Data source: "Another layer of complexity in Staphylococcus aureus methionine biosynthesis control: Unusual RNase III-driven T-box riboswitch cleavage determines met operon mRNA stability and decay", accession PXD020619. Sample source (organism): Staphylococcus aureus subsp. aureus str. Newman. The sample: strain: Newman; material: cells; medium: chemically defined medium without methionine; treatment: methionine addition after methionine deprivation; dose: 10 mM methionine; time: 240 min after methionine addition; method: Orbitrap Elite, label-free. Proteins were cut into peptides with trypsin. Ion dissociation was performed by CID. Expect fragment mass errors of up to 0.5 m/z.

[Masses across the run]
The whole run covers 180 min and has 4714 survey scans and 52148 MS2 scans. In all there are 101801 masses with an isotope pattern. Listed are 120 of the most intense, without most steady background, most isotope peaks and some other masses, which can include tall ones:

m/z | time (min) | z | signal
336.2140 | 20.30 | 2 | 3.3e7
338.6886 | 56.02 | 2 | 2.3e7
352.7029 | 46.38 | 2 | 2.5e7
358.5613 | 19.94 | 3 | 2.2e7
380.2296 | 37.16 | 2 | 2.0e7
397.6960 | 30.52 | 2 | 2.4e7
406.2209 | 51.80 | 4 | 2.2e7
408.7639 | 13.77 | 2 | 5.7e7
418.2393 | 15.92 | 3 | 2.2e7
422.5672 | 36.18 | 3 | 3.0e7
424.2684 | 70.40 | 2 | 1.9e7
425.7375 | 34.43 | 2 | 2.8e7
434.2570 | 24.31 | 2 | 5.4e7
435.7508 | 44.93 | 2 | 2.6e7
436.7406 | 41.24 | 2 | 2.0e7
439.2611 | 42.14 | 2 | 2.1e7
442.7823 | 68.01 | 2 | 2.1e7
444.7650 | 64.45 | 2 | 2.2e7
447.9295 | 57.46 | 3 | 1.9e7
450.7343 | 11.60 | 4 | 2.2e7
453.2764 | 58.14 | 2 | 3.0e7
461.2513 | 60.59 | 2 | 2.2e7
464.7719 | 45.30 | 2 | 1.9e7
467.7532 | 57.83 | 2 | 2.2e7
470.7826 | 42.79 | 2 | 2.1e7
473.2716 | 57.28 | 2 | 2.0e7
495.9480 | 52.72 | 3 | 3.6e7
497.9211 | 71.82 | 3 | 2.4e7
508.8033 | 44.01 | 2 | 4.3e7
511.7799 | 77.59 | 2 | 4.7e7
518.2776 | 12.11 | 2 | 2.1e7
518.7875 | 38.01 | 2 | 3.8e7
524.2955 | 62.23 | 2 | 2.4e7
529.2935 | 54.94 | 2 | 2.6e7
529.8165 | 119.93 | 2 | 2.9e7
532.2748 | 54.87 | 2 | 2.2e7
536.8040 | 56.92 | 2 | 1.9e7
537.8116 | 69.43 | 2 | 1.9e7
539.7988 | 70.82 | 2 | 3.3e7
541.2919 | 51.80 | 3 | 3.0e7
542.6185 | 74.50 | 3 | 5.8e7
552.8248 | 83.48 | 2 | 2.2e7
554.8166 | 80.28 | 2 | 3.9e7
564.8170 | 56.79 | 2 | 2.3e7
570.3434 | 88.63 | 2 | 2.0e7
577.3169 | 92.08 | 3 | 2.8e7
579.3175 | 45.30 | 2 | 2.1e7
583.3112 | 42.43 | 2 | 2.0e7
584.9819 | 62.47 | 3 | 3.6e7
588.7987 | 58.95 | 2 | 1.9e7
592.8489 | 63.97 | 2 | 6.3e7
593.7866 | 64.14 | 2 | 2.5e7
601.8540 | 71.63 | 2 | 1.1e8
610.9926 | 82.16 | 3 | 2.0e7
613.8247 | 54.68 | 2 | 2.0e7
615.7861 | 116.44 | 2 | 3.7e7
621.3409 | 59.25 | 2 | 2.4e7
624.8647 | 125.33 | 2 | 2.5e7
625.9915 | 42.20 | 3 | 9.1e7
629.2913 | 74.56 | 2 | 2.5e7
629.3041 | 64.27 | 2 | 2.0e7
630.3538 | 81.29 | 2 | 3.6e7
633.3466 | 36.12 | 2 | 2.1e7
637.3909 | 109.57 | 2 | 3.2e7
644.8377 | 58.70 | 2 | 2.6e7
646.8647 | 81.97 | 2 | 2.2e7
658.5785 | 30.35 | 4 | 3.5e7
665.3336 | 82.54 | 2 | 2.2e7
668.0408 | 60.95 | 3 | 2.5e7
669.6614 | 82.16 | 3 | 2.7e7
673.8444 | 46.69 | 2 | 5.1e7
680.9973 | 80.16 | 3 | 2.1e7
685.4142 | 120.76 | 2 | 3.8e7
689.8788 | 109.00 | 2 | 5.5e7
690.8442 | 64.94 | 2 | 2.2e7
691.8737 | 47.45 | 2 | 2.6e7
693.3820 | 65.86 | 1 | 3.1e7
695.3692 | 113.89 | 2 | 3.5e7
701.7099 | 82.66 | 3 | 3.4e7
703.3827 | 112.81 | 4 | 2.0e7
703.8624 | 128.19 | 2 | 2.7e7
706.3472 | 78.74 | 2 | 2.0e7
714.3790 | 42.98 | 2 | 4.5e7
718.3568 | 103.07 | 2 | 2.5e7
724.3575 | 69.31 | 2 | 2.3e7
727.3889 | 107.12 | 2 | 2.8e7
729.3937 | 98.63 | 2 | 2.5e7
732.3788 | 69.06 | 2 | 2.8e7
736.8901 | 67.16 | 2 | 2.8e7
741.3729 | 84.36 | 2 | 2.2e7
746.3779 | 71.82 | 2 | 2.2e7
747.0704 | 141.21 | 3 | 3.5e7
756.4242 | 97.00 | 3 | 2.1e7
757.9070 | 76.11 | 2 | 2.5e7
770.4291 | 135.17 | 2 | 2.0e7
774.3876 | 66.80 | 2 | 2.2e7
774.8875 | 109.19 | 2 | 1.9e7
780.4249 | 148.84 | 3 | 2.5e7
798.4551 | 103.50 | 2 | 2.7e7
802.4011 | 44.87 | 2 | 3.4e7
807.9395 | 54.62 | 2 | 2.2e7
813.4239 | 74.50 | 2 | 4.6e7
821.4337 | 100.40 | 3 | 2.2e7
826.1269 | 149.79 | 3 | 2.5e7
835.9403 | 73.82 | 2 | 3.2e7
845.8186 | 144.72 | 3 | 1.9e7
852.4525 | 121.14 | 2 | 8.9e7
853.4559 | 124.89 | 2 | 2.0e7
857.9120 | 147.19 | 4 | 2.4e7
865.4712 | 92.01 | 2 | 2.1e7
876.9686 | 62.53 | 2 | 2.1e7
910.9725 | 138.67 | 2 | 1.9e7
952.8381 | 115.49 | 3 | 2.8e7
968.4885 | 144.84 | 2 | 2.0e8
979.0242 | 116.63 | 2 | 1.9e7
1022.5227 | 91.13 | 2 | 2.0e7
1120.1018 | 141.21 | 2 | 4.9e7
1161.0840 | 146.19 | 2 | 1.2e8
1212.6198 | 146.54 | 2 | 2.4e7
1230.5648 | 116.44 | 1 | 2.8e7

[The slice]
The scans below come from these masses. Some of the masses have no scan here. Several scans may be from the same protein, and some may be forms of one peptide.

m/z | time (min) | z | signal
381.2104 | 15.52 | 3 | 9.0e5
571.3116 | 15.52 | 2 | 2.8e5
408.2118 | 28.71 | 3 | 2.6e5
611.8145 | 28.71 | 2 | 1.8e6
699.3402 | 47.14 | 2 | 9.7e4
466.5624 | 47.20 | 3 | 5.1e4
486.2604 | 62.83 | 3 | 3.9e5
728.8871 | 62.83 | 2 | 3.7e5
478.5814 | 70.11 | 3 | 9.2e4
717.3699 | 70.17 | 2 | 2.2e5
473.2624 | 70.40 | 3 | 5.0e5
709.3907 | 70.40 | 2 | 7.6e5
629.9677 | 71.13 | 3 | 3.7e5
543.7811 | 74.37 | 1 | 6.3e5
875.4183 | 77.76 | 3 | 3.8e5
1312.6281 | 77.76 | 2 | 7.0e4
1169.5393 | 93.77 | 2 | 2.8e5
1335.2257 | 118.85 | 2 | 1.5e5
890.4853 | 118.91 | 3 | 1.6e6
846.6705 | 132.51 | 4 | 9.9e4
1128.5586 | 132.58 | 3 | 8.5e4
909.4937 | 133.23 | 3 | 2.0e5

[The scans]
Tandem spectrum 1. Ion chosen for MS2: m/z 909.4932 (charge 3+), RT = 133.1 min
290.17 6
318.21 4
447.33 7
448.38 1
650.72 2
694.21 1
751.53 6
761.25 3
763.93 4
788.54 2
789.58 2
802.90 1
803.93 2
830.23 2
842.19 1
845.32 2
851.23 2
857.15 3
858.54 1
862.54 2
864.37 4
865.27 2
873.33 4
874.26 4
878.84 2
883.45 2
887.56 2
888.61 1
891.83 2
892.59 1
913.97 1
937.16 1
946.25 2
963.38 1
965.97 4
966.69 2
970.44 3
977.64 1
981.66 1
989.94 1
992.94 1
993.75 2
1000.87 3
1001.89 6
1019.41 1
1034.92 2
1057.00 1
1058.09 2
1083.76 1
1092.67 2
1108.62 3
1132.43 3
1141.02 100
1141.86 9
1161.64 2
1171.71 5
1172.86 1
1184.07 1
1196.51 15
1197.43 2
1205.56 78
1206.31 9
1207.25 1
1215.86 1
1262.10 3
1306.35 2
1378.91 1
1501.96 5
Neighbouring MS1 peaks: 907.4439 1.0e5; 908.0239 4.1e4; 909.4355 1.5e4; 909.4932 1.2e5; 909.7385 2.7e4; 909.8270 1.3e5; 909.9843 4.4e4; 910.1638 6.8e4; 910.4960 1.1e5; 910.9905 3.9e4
Proposed peptide: (+57.02)-FIEPDEIVTVNIKPAVDQSVQSLK - probable
Identified fragments: 1171.71: y11, 763.93: y14++ +NIK, 864.37: y16++ +TV, 970.44: y18++ +IV, 1034.92: y19++ +E, 1141.02: y21++ +PD, 1205.56: y22++ +E, 1262.10: y23++ +I, 318.21: b2 +(+57.02)-FI, 447.33: b3 +E, 788.54: b6 +PDE, 1196.51: y22-H2O++, 290.17: a2, 448.38: b3 iso1, 1172.86: y11 iso1

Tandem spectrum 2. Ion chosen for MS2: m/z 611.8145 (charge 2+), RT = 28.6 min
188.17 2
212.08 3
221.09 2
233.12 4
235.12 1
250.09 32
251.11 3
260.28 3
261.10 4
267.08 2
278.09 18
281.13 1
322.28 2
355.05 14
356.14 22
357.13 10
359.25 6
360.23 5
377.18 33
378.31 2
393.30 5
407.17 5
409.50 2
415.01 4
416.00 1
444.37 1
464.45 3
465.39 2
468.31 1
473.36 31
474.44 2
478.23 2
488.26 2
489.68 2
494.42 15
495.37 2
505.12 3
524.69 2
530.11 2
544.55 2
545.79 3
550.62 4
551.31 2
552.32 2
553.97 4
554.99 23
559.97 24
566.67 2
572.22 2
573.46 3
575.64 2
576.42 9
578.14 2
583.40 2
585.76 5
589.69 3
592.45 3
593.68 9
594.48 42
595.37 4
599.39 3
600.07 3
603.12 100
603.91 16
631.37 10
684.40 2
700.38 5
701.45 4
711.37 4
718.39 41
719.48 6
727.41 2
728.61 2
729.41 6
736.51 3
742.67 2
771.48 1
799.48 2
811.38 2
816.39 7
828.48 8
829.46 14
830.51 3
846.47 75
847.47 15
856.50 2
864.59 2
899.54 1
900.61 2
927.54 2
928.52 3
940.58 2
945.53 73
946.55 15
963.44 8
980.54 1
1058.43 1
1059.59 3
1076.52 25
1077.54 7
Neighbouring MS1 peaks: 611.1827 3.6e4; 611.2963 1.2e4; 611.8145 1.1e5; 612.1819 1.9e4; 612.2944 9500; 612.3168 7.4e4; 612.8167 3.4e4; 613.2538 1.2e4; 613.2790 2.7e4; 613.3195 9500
Proposed peptide: NYVQSHSFIK - confident
Identified fragments: 260.28: y2 +IK, 407.17: y3 +F, 494.42: y4 +S, 631.37: y5 +H, 718.39: y6 +S, 846.47: y7 +Q, 945.53: y8 +V, 473.36: y8++, 554.99: y9++ +Y, 278.09: b2 +NY, 377.18: b3 +V, 729.41: b6 +QSH, 816.39: b7 +S, 963.44: b8 +F, 1076.52: b9 +I, 700.38: y6-H2O, 828.48: y7-H2O, 829.46: y7-NH3, 927.54: y8-H2O, 928.52: y8-NH3, 261.10: b2-NH3, 359.25: b3-H2O, 711.37: b6-H2O, 1059.59: b9-NH3, 250.09: a2, 603.12: prec-H2O++, 378.31: b3 iso1, 495.37: y4 iso1, 719.48: y6 iso1, 830.51: y7-NH3 iso1, 847.47: y7 iso1, 946.55: y8 iso1, 1077.54: b9 iso1

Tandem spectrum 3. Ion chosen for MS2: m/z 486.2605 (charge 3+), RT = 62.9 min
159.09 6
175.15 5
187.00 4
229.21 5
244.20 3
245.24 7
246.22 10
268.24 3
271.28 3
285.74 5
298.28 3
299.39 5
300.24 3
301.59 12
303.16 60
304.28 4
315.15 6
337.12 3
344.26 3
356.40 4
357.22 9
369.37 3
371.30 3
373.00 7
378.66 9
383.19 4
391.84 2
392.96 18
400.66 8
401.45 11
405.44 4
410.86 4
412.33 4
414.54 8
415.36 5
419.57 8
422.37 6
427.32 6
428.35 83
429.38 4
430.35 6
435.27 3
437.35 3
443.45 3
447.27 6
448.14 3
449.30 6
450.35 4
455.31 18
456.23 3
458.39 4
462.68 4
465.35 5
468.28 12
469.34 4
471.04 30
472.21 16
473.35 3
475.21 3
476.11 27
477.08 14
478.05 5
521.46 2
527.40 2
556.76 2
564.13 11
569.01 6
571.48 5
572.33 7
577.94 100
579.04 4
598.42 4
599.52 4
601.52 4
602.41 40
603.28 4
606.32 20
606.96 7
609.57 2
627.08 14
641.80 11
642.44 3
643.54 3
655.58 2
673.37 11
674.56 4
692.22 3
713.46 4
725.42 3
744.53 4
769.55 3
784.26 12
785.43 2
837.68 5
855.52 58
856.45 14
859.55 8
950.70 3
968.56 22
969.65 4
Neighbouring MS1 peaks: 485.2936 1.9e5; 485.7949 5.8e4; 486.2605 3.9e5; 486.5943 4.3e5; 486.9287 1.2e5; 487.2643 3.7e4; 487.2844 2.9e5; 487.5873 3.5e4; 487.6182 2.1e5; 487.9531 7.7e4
Proposed peptide: RAQEIDAALWGAR - confident
Identified fragments: 175.15: y1 +R, 246.22: y2 +A, 303.16: y3 +G, 602.41: y5 +LW, 673.37: y6 +A, 744.53: y7 +A, 859.55: y8 +D, 598.42: b5, 713.46: b6 +D, 357.22: b6++, 392.96: b7++ +A, 855.52: b8 +A, 428.35: b8++, 968.56: b9 +L, 577.94: b10++ +W, 468.28: b4-NH3, 606.32: b11++ or y11-H2O++, 641.80: b12++ or y12-H2O++, 159.09: Imm-W, 469.34: b4-NH3 iso1, 603.28: y5 iso1, 674.56: y6 iso1, 856.45: b8 iso1, 969.65: b9 iso1

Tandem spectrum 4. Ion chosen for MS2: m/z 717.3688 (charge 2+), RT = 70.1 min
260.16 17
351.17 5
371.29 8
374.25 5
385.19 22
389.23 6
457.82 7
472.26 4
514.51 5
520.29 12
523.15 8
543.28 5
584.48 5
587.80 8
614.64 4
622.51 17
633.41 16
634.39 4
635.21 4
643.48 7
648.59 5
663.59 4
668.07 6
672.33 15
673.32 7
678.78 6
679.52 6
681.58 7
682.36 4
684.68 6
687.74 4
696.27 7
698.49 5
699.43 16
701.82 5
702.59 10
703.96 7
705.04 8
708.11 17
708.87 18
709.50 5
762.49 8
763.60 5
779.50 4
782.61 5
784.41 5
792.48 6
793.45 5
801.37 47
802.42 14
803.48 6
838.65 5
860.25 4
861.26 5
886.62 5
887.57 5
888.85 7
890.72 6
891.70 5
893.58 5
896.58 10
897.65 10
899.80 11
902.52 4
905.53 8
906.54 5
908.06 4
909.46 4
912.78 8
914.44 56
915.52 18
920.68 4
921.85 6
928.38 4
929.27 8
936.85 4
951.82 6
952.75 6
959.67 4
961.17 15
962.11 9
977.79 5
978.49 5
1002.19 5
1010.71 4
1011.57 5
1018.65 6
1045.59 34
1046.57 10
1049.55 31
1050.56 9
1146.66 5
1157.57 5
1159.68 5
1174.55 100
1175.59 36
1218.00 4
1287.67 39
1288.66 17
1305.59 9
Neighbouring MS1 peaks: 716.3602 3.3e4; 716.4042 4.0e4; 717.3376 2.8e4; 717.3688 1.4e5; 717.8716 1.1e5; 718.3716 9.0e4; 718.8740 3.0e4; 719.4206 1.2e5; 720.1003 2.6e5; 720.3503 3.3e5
Proposed peptide: RIDSAEEIMELK - confident
Identified fragments: 260.16: y2 +LK, 389.23: y3 +E, 520.29: y4 +M, 633.41: y5 +I, 762.49: y6 +E, 1049.55: y9 +SAE, 385.19: b3 +RID, 472.26: b4 +S, 543.28: b5 +A, 672.33: b6 +E, 801.37: b7 +E, 914.44: b8 +I, 1045.59: b9 +M, 1174.55: b10 +E, 1287.67: b11 +L, 371.29: y3-H2O, 784.41: b7-NH3, 1157.57: b10-NH3, 634.39: y5 iso1, 673.32: b6 iso1, 763.60: y6 iso1, 802.42: b7 iso1, 915.52: b8 iso1, 1046.57: b9 iso1, 1050.56: y9 iso1, 1175.59: b10 iso1, 1288.66: b11 iso1

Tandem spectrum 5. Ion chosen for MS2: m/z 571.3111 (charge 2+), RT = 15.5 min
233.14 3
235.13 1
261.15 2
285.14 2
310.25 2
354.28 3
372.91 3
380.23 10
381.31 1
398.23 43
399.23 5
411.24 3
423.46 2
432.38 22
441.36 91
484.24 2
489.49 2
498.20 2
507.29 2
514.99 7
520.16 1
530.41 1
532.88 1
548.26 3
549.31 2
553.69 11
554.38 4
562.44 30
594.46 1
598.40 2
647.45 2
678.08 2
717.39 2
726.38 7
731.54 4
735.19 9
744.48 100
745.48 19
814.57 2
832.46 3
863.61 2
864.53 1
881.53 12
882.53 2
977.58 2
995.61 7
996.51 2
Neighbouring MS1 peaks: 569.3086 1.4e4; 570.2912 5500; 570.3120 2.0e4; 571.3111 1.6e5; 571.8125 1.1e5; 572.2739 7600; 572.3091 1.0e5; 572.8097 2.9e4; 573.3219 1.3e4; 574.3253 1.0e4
Proposed peptide: LFHPVHTYK - confident
Identified fragments: 310.25: y2 +YK, 411.24: y3 +T, 548.26: y4 +H, 647.45: y5 +V, 744.48: y6 +P, 372.91: y6++, 881.53: y7 +H, 441.36: y7++, 514.99: y8++ +F, 398.23: b3 +LFH, 731.54: b6 +PVH, 832.46: b7 +T, 995.61: b8 +Y, 726.38: y6-H2O, 432.38: y7-H2O++, 380.23: b3-H2O, 977.58: b8-H2O, 233.14: a2, 562.44: prec-H2O++, 381.31: b3-H2O iso1, 399.23: b3 iso1, 745.48: y6 iso1, 882.53: y7 iso1, 996.51: b8 iso1

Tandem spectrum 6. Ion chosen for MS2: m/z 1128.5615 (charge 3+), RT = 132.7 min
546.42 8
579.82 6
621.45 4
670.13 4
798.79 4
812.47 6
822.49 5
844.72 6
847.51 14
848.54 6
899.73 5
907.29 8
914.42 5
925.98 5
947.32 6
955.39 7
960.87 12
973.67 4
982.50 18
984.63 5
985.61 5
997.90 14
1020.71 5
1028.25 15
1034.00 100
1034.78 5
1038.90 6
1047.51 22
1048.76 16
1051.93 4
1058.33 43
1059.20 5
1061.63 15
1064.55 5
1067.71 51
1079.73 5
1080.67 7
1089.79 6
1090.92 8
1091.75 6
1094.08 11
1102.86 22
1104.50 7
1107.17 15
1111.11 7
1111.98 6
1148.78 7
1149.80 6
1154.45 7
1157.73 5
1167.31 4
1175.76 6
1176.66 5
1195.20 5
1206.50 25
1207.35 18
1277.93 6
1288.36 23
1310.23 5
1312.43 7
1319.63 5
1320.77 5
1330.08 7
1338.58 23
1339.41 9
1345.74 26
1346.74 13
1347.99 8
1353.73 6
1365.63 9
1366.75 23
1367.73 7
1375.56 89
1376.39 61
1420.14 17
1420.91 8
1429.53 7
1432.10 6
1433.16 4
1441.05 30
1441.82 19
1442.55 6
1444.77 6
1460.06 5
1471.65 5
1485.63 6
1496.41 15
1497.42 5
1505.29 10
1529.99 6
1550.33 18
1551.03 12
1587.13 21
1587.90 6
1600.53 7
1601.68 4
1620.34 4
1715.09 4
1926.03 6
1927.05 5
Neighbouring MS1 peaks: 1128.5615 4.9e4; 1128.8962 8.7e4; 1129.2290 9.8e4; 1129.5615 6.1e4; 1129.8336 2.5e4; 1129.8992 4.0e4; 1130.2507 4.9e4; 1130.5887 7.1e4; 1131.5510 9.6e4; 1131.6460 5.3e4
Proposed peptide: LVYQMPTEDESREYLALGLQSIWDENKR - probable
Identified fragments: 546.42: y4, 847.51: y6 +WD, 1047.51: y8 +SI, 1175.76: y9 +Q, 1288.36: y10 +L, 1345.74: y11 +G, 1089.79: y18++, 1375.56: y23++, 1441.05: y24++ +M, 1058.33: y26+++ +YQ, 1090.92: y27+++ +V, 1206.50: b10, 1926.03: b16, 1420.14: b24++, 848.54: y6 iso1, 1176.66: y9 iso1, 1207.35: b10 iso1, 1346.74: y11 iso1, 1927.05: b16 iso1

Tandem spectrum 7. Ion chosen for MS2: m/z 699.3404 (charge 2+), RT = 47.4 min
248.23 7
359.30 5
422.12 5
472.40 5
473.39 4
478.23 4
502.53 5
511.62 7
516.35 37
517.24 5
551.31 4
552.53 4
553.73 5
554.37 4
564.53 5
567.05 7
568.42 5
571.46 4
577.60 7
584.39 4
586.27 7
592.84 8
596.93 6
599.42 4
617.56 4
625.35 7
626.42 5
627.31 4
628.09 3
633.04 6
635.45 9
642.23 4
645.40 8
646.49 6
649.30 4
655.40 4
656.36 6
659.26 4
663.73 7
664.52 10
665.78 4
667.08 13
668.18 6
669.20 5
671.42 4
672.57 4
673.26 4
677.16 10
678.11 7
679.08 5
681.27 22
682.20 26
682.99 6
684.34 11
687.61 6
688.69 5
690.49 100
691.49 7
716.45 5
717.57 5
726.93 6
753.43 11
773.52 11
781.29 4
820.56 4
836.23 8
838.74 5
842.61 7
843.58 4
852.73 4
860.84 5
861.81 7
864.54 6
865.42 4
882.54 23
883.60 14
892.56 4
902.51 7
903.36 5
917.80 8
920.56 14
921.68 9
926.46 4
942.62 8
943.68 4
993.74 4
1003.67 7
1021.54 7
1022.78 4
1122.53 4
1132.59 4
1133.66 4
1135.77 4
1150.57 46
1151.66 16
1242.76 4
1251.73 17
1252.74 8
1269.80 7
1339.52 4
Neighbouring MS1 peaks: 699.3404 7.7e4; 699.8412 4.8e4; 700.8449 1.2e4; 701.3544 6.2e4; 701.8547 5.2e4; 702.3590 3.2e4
Proposed peptide: RMLDEAGFTETK - confident
Identified fragments: 248.23: y2 +TK, 625.35: y5 +FTE, 753.43: y7 +AG, 882.54: y8 +E, 516.35: b4, 645.40: b5 +E, 716.45: b6 +A, 773.52: b7 +G, 920.56: b8 +F, 1021.54: b9 +T, 1150.57: b10 +E, 1251.73: b11 +T, 359.30: y3-H2O, 864.54: y8-H2O, 902.51: b8-H2O, 1132.59: b10-H2O, 892.56: a8, 690.49: prec-H2O++, 517.24: b4 iso1, 883.60: y8 iso1, 921.68: b8 iso1, 1151.66: b10 iso1, 1252.74: b11 iso1

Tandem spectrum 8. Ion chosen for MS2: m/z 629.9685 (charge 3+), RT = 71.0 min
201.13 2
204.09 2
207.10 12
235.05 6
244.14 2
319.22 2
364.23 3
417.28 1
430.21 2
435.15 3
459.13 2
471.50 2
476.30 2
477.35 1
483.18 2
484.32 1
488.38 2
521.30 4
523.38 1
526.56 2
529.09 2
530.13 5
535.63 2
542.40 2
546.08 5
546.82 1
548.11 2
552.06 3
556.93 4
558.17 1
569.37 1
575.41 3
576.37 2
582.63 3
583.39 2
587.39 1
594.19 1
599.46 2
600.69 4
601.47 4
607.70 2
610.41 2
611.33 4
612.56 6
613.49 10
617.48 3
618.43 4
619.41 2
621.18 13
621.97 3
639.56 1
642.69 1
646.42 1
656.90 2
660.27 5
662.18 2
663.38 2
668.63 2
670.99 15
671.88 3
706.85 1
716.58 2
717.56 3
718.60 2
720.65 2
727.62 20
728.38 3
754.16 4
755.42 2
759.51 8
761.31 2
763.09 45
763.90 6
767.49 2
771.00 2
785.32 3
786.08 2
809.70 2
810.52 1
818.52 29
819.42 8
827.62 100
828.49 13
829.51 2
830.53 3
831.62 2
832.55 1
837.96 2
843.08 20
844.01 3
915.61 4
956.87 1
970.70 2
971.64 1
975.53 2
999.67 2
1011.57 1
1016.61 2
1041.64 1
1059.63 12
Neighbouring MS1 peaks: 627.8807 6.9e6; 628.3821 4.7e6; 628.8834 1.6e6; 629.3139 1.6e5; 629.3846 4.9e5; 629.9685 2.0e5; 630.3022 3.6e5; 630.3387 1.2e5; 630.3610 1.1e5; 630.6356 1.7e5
Proposed peptide: SFEAIDLHHNIYEN(+0.98)GK - confident
Identified fragments: 204.09: y2 +GK, 611.33: y5 +YEN(+0.98), 556.93: y9++, 613.49: y10++ +L, 670.99: y11++ +D, 727.62: y12++ +I, 763.09: y13++ +A, 827.62: y14++ +E, 235.05: b2 +SF, 364.23: b3 +E, 435.15: b4 +A, 785.32: b13++, 843.08: b14++ +N(+0.98), 818.52: y14-H2O++, 207.10: a2

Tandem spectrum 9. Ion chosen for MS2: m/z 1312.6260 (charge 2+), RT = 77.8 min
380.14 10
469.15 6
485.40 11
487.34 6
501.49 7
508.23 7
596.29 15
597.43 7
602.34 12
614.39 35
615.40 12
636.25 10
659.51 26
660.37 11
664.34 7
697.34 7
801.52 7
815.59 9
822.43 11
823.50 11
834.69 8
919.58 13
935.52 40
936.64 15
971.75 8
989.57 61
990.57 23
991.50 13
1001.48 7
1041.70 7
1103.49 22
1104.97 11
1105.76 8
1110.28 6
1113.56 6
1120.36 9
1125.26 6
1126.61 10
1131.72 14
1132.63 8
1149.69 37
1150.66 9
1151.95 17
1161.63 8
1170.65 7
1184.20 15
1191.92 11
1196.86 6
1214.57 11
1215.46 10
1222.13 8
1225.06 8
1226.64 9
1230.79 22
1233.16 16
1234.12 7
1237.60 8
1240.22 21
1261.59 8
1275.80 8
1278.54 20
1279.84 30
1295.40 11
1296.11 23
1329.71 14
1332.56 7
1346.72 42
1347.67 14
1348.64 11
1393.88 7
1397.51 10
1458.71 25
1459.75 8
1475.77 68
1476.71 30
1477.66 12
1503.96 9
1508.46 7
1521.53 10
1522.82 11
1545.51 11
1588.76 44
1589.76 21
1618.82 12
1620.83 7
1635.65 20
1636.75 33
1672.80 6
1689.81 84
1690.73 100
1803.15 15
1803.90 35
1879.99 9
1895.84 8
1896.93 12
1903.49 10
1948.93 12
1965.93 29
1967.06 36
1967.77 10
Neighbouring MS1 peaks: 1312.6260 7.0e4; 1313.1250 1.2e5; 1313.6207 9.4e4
Proposed peptide: TGKAEGDYITLENENPYDEQPLK - confident
Identified fragments: 485.40: y4, 614.39: y5 +E, 989.57: y8 +PYD, 1103.49: y9 +N, 1346.72: y11 +NE, 1475.77: y12 +E, 1588.76: y13 +L, 1689.81: y14 +T, 1803.15: y15 +I, 1965.93: y16 +Y, 487.34: b5, 659.51: b7 +GD, 822.43: b8 +Y, 935.52: b9 +I, 1149.69: b11 +TL, 1278.54: b12 +E, 1635.65: b15 +NEN, 1895.84: b17 +PY, 596.29: y5-H2O, 1214.57: y10-H2O, 1329.71: y11-NH3, 1458.71: y12-NH3, 1672.80: y14-NH3, 1948.93: y16-NH3, 1125.26: y19-H2O++, 469.15: b5-H2O, 1131.72: b11-H2O, 1261.59: b12-NH3, 1618.82: b15-NH3, 615.40: y5 iso1, 660.37: b7 iso1, 936.64: b9 iso1, 990.57: y8 iso1, 1150.66: b11 iso1, 1215.46: y10-H2O iso1, 1347.67: y11 iso1, 1459.75: y12-NH3 iso1, 1476.71: y12 iso1, 1589.76: y13 iso1, 1690.73: y14 iso1, 1967.06: y16 iso1

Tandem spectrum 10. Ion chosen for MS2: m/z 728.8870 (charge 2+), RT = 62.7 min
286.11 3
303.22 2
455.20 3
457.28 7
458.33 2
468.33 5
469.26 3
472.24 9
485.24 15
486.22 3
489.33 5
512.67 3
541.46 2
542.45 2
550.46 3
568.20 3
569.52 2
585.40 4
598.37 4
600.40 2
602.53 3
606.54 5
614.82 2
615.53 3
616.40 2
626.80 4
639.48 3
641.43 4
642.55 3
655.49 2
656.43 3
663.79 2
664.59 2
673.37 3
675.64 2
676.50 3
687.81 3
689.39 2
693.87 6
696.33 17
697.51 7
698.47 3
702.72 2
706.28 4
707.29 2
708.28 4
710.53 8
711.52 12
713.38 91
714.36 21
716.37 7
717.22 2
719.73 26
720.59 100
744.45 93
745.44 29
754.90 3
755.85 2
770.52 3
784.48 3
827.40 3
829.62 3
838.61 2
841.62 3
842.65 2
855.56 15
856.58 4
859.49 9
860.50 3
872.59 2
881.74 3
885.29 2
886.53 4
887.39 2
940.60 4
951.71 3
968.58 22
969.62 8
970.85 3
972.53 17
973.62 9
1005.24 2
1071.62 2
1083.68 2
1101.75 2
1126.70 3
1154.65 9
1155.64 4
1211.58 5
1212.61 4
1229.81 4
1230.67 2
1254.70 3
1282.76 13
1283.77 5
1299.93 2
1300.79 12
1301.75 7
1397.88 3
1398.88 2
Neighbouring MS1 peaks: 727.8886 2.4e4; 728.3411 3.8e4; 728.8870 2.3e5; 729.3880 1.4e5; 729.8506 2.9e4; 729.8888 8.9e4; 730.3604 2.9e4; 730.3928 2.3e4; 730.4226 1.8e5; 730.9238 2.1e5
Same neutral mass as scan 3, at another charge and at about the same time. Recurring here: that scan's b6, b8, b9, y3, y5, y6, y7 and y8.
Proposed peptide: RAQEIDAALWGAR - confident
Identified fragments: 303.22: y3 +GAR, 489.33: y4 +W, 602.53: y5 +L, 673.37: y6 +A, 744.45: y7 +A, 859.49: y8 +D, 972.53: y9 +I, 1300.79: y12 +AQE, 485.24: b4, 598.37: b5 +I, 713.38: b6 +D, 784.48: b7 +A, 855.56: b8 +A, 968.58: b9 +L, 1154.65: b10 +W, 1282.76: b12 +GA, 472.24: y4-NH3, 585.40: y5-NH3, 656.43: y6-NH3, 1083.68: y10-H2O, 468.33: b4-NH3, 696.33: b6-NH3, 457.28: a4, 940.60: a9, 1254.70: a12, 719.73: prec-H2O++, 486.22: b4 iso1, 697.51: b6-NH3 iso1, 714.36: b6 iso1, 745.44: y7 iso1, 856.58: b8 iso1, 860.50: y8 iso1, 969.62: b9 iso1, 973.62: y9 iso1, 1155.64: b10 iso1, 1301.75: y12 iso1

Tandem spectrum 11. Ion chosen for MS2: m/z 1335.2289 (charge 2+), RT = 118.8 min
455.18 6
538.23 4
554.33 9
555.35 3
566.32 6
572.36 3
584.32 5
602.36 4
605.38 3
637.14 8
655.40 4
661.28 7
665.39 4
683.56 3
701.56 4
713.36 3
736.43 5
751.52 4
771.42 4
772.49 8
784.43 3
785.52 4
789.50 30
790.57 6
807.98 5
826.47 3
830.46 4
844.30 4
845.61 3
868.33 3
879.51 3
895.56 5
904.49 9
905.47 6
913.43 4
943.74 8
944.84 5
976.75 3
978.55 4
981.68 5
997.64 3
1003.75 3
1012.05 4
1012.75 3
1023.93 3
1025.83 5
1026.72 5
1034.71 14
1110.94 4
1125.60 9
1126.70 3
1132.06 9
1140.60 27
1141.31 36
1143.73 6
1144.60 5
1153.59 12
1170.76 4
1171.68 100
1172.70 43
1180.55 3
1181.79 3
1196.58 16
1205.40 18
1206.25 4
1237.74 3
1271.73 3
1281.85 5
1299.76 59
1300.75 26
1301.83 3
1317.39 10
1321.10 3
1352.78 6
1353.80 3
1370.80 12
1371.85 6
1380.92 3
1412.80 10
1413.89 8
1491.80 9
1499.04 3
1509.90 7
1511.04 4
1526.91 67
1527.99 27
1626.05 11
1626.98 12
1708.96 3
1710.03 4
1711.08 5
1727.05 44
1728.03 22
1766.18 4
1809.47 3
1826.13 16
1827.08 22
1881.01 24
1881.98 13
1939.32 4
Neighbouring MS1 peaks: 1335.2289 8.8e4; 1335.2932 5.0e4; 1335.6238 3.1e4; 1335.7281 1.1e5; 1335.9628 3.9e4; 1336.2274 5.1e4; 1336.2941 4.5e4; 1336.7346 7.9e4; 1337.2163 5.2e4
Against scan 1, the neutral mass is about 57.01 Da lighter. Shared peaks include scan 1's y11, y19++, y21++ and y22++.
Proposed peptide: FIEPDEIVTVNIKPAVDQSVQSLK - confident
Identified fragments: 789.50: y7, 904.49: y8 +D, 1171.68: y11 +PAV, 1299.76: y12 +K, 1412.80: y13 +I, 1526.91: y14 +N, 1626.05: y15 +V, 1727.05: y16 +T, 1826.13: y17 +V, 1939.32: y18 +I, 1034.71: y19++ +E, 1140.60: y21++ +PD, 1205.40: y22++ +E, 602.36: b5, 1143.73: b10, 1370.80: b12 +NI, 1881.01: b17, 771.42: y7-H2O, 772.49: y7-NH3, 1281.85: y12-H2O, 1509.90: y14-NH3, 1708.96: y16-H2O, 1710.03: y16-NH3, 584.32: b5-H2O, 713.36: b6-H2O, 826.47: b7-H2O, 1125.60: b10-H2O, 1352.78: b12-H2O, 790.57: y7 iso1, 905.47: y8 iso1, 1126.70: b10-H2O iso1, 1144.60: b10 iso1, 1172.70: y11 iso1, 1300.75: y12 iso1, 1371.85: b12 iso1, 1413.89: y13 iso1, 1511.04: y14-NH3 iso1, 1527.99: y14 iso1, 1626.98: y15 iso1, 1711.08: y16-NH3 iso1, 1728.03: y16 iso1, 1827.08: y17 iso1, 1881.98: b17 iso1

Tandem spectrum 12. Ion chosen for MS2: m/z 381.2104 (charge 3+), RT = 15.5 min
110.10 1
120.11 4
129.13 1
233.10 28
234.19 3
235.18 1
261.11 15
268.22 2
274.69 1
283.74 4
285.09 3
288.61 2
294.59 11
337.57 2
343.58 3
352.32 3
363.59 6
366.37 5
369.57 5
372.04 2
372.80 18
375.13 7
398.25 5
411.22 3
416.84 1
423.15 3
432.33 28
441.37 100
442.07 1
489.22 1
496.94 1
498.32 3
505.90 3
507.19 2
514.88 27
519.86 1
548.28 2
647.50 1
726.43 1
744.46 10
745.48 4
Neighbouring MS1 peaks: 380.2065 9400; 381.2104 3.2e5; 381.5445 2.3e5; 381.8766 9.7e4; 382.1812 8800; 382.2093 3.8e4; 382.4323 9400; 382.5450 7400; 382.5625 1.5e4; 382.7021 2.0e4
The same neutral mass as scan 5, at another charge and at about the same time. Shared peaks include that scan's b3, y3, y6, y6++, y7++ and y8++.
Proposed peptide: LFHPVHTYK - confident
Identified fragments: 411.22: y3 +TYK, 744.46: y6 +PVH, 372.80: y6++, 441.37: y7++ +H, 294.59: y7+++, 514.88: y8++ +F, 261.11: b2 +LF, 398.25: b3 +H, 366.37: b6++ +PVH, 498.32: b8++ +TY, 432.33: y7-H2O++, 505.90: y8-H2O++, 233.10: a2, 120.11: Imm-F, 745.48: y6 iso1

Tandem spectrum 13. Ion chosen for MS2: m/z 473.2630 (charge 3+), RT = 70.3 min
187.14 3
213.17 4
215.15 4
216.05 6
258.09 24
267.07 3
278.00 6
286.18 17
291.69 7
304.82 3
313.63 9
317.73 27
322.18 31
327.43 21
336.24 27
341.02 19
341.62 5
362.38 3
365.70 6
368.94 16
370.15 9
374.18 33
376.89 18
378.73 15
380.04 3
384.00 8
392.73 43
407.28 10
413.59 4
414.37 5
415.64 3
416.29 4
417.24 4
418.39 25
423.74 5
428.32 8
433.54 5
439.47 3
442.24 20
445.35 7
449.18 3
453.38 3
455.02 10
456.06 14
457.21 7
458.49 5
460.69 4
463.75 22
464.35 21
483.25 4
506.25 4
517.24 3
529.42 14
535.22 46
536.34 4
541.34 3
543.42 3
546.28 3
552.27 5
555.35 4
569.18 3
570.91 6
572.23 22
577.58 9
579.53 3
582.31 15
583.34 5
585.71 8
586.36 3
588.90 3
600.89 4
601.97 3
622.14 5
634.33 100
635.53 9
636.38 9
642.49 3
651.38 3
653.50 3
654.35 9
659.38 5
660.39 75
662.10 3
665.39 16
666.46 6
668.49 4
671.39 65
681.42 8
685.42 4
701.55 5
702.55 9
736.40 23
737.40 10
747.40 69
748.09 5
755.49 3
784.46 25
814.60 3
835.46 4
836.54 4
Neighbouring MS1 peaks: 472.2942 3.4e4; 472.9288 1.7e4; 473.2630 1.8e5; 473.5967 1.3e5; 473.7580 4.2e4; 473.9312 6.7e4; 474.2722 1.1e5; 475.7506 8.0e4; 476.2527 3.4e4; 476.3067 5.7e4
Proposed peptide: SKLQDVIVQEMK - confident
Identified fragments: 407.28: y3 +EMK, 535.22: y4 +Q, 634.33: y5 +V, 317.73: y5++, 747.40: y6 +I, 374.18: y6++, 216.05: b2 +SK, 572.23: b5 +LQD, 671.39: b6 +V, 336.24: b6++, 784.46: b7 +I, 392.73: b7++, 442.24: b8++ +V, 636.38: b11++ +QEM, 517.24: y4-H2O, 327.43: b6-H2O++, 536.34: y4 iso1

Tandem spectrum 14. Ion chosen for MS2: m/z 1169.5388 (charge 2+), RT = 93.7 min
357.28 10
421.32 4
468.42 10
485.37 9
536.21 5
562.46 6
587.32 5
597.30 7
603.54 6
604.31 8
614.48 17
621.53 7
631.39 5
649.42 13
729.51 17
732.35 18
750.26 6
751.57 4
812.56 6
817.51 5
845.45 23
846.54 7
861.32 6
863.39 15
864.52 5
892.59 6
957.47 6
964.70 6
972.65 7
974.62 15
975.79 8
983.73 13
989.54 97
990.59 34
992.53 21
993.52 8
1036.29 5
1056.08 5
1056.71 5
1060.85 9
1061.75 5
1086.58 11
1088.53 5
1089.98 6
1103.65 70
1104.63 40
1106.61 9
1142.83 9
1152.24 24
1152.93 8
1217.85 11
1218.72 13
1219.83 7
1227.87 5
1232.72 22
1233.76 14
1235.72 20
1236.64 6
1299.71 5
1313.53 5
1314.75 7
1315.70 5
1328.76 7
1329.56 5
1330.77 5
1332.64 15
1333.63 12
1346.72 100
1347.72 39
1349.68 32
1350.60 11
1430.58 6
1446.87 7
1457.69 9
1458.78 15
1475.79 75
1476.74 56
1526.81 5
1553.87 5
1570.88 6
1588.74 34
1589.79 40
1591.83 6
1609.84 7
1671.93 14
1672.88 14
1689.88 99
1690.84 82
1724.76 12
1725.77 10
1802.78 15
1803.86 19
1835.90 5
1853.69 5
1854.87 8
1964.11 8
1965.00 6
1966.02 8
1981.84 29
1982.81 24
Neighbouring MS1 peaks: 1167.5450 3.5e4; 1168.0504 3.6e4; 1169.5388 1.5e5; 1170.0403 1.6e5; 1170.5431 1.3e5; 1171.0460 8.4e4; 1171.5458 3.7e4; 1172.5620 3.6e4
Relative to scan 9, this peptide measures about 286.17 Da lighter. Shared peaks include that scan's y5, y8, y9, y11, y12, y13, y14 and y16. Shifted by that mass: that scan's b8 to 536.21 (b5 here), b9 to 649.42 (b6 here), b11 to 863.39 (b8 here), b12 to 992.53 (b9 here), b15 to 1349.68 (b12 here).
Proposed peptide: AEGDYITLENENPYDEQPLK - confident
Identified fragments: 357.28: y3 +PLK, 485.37: y4 +Q, 614.48: y5 +E, 729.51: y6 +D, 892.59: y7 +Y, 989.54: y8 +P, 1103.65: y9 +N, 1232.72: y10 +E, 1346.72: y11 +N, 1475.79: y12 +E, 1588.74: y13 +L, 1689.88: y14 +T, 1966.02: y16 +YI, 983.73: y16++, 536.21: b5, 649.42: b6 +I, 863.39: b8 +TL, 992.53: b9 +E, 1106.61: b10 +N, 1235.72: b11 +E, 1349.68: b12 +N, 1446.87: b13 +P, 1609.84: b14 +Y, 1724.76: b15 +D, 1981.84: b17 +EQ, 468.42: y4-NH3, 972.65: y8-NH3, 1086.58: y9-NH3, 1328.76: y11-H2O, 1457.69: y12-H2O, 1458.78: y12-NH3, 1570.88: y13-H2O, 1671.93: y14-H2O, 631.39: b6-H2O, 732.35: b7-H2O, 845.45: b8-H2O, 1088.53: b10-H2O, 1332.64: b12-NH3, 1591.83: b14-H2O, 1835.90: b16-H2O, 621.53: a6, 964.70: a9, 974.62: b9-H2O or y16-H2O++, 846.54: b8-H2O iso1, 864.52: b8 iso1, 990.59: y8 iso1, 993.52: b9 iso1, 1104.63: y9 iso1, 1233.76: y10 iso1, 1236.64: b11 iso1, 1333.63: b12-NH3 iso1, 1347.72: y11 iso1, 1350.60: b12 iso1, 1476.74: y12 iso1, 1589.79: y13 iso1, 1690.84: y14 iso1, 1725.77: b15 iso1, 1982.81: b17 iso1

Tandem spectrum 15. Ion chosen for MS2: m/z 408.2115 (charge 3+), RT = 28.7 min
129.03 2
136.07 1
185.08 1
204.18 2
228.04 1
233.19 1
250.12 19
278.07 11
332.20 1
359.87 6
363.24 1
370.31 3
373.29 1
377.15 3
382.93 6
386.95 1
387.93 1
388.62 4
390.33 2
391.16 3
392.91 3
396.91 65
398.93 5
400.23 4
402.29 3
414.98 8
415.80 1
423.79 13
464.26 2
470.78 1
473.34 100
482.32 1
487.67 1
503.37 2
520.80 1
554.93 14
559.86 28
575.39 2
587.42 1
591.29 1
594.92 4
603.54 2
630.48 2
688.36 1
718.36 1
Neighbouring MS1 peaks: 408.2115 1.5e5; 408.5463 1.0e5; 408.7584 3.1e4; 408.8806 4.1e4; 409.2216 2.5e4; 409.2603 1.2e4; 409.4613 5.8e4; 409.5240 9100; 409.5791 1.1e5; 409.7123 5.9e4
Same neutral mass as scan 2, at another charge and at about the same time. Recurring here: scan 2's b2, b3, y8++ and y9++.
Proposed peptide: NYVQSHSFIK - confident
Identified fragments: 359.87: y6++, 423.79: y7++ +Q, 473.34: y8++ +V, 554.93: y9++ +Y, 370.31: y9+++, 278.07: b2 +NY, 377.15: b3 +V, 129.03: y1-H2O, 250.12: a2, 402.29: prec-H2O+++

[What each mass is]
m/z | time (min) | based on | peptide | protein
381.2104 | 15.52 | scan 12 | LFHPVHTYK | nadE
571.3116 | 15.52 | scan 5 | LFHPVHTYK | nadE
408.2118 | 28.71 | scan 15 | NYVQSHSFIK | nadE
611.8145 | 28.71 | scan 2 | NYVQSHSFIK | nadE
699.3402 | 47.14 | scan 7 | RMLDEAGFTETK | nadE
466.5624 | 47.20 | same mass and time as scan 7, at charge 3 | RMLDEAGFTETK | nadE
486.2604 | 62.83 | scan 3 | RAQEIDAALWGAR | nadE
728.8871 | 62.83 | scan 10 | RAQEIDAALWGAR | nadE
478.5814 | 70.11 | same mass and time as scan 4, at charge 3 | RIDSAEEIMELK | nadE
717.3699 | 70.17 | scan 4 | RIDSAEEIMELK | nadE
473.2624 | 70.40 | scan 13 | SKLQDVIVQEMK | nadE
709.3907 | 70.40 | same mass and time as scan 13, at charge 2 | SKLQDVIVQEMK | nadE
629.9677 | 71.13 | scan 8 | SFEAIDLHHNIYEN(+0.98)GK | nadE
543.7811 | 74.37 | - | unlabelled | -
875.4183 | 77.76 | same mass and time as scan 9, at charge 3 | TGKAEGDYITLENENPYDEQPLK | nadE
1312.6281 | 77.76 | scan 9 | TGKAEGDYITLENENPYDEQPLK | nadE
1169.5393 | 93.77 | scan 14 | AEGDYITLENENPYDEQPLK | nadE
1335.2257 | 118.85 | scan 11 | FIEPDEIVTVNIKPAVDQSVQSLK | nadE
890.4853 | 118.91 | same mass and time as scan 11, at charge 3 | FIEPDEIVTVNIKPAVDQSVQSLK | nadE
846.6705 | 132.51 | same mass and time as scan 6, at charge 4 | LVYQMPTEDESREYLALGLQSIWDENKR | nadE
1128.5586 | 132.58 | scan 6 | LVYQMPTEDESREYLALGLQSIWDENKR | nadE
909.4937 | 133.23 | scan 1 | (+57.02)-FIEPDEIVTVNIKPAVDQSVQSLK | nadE

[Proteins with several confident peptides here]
- Scans 1, 2, 3, 4, 5, 6, 7, 8, 9, 10, 11, 12, 13, 14 and 15: 11 peptides of NH(3)-dependent NAD(+) synthetase (nadE, A0A380EL27). These scans cover residues 63-75, 176-187, 272-303, 309-352, 390-401, 405-416, 421-430 and 487-510 of its 661 residues.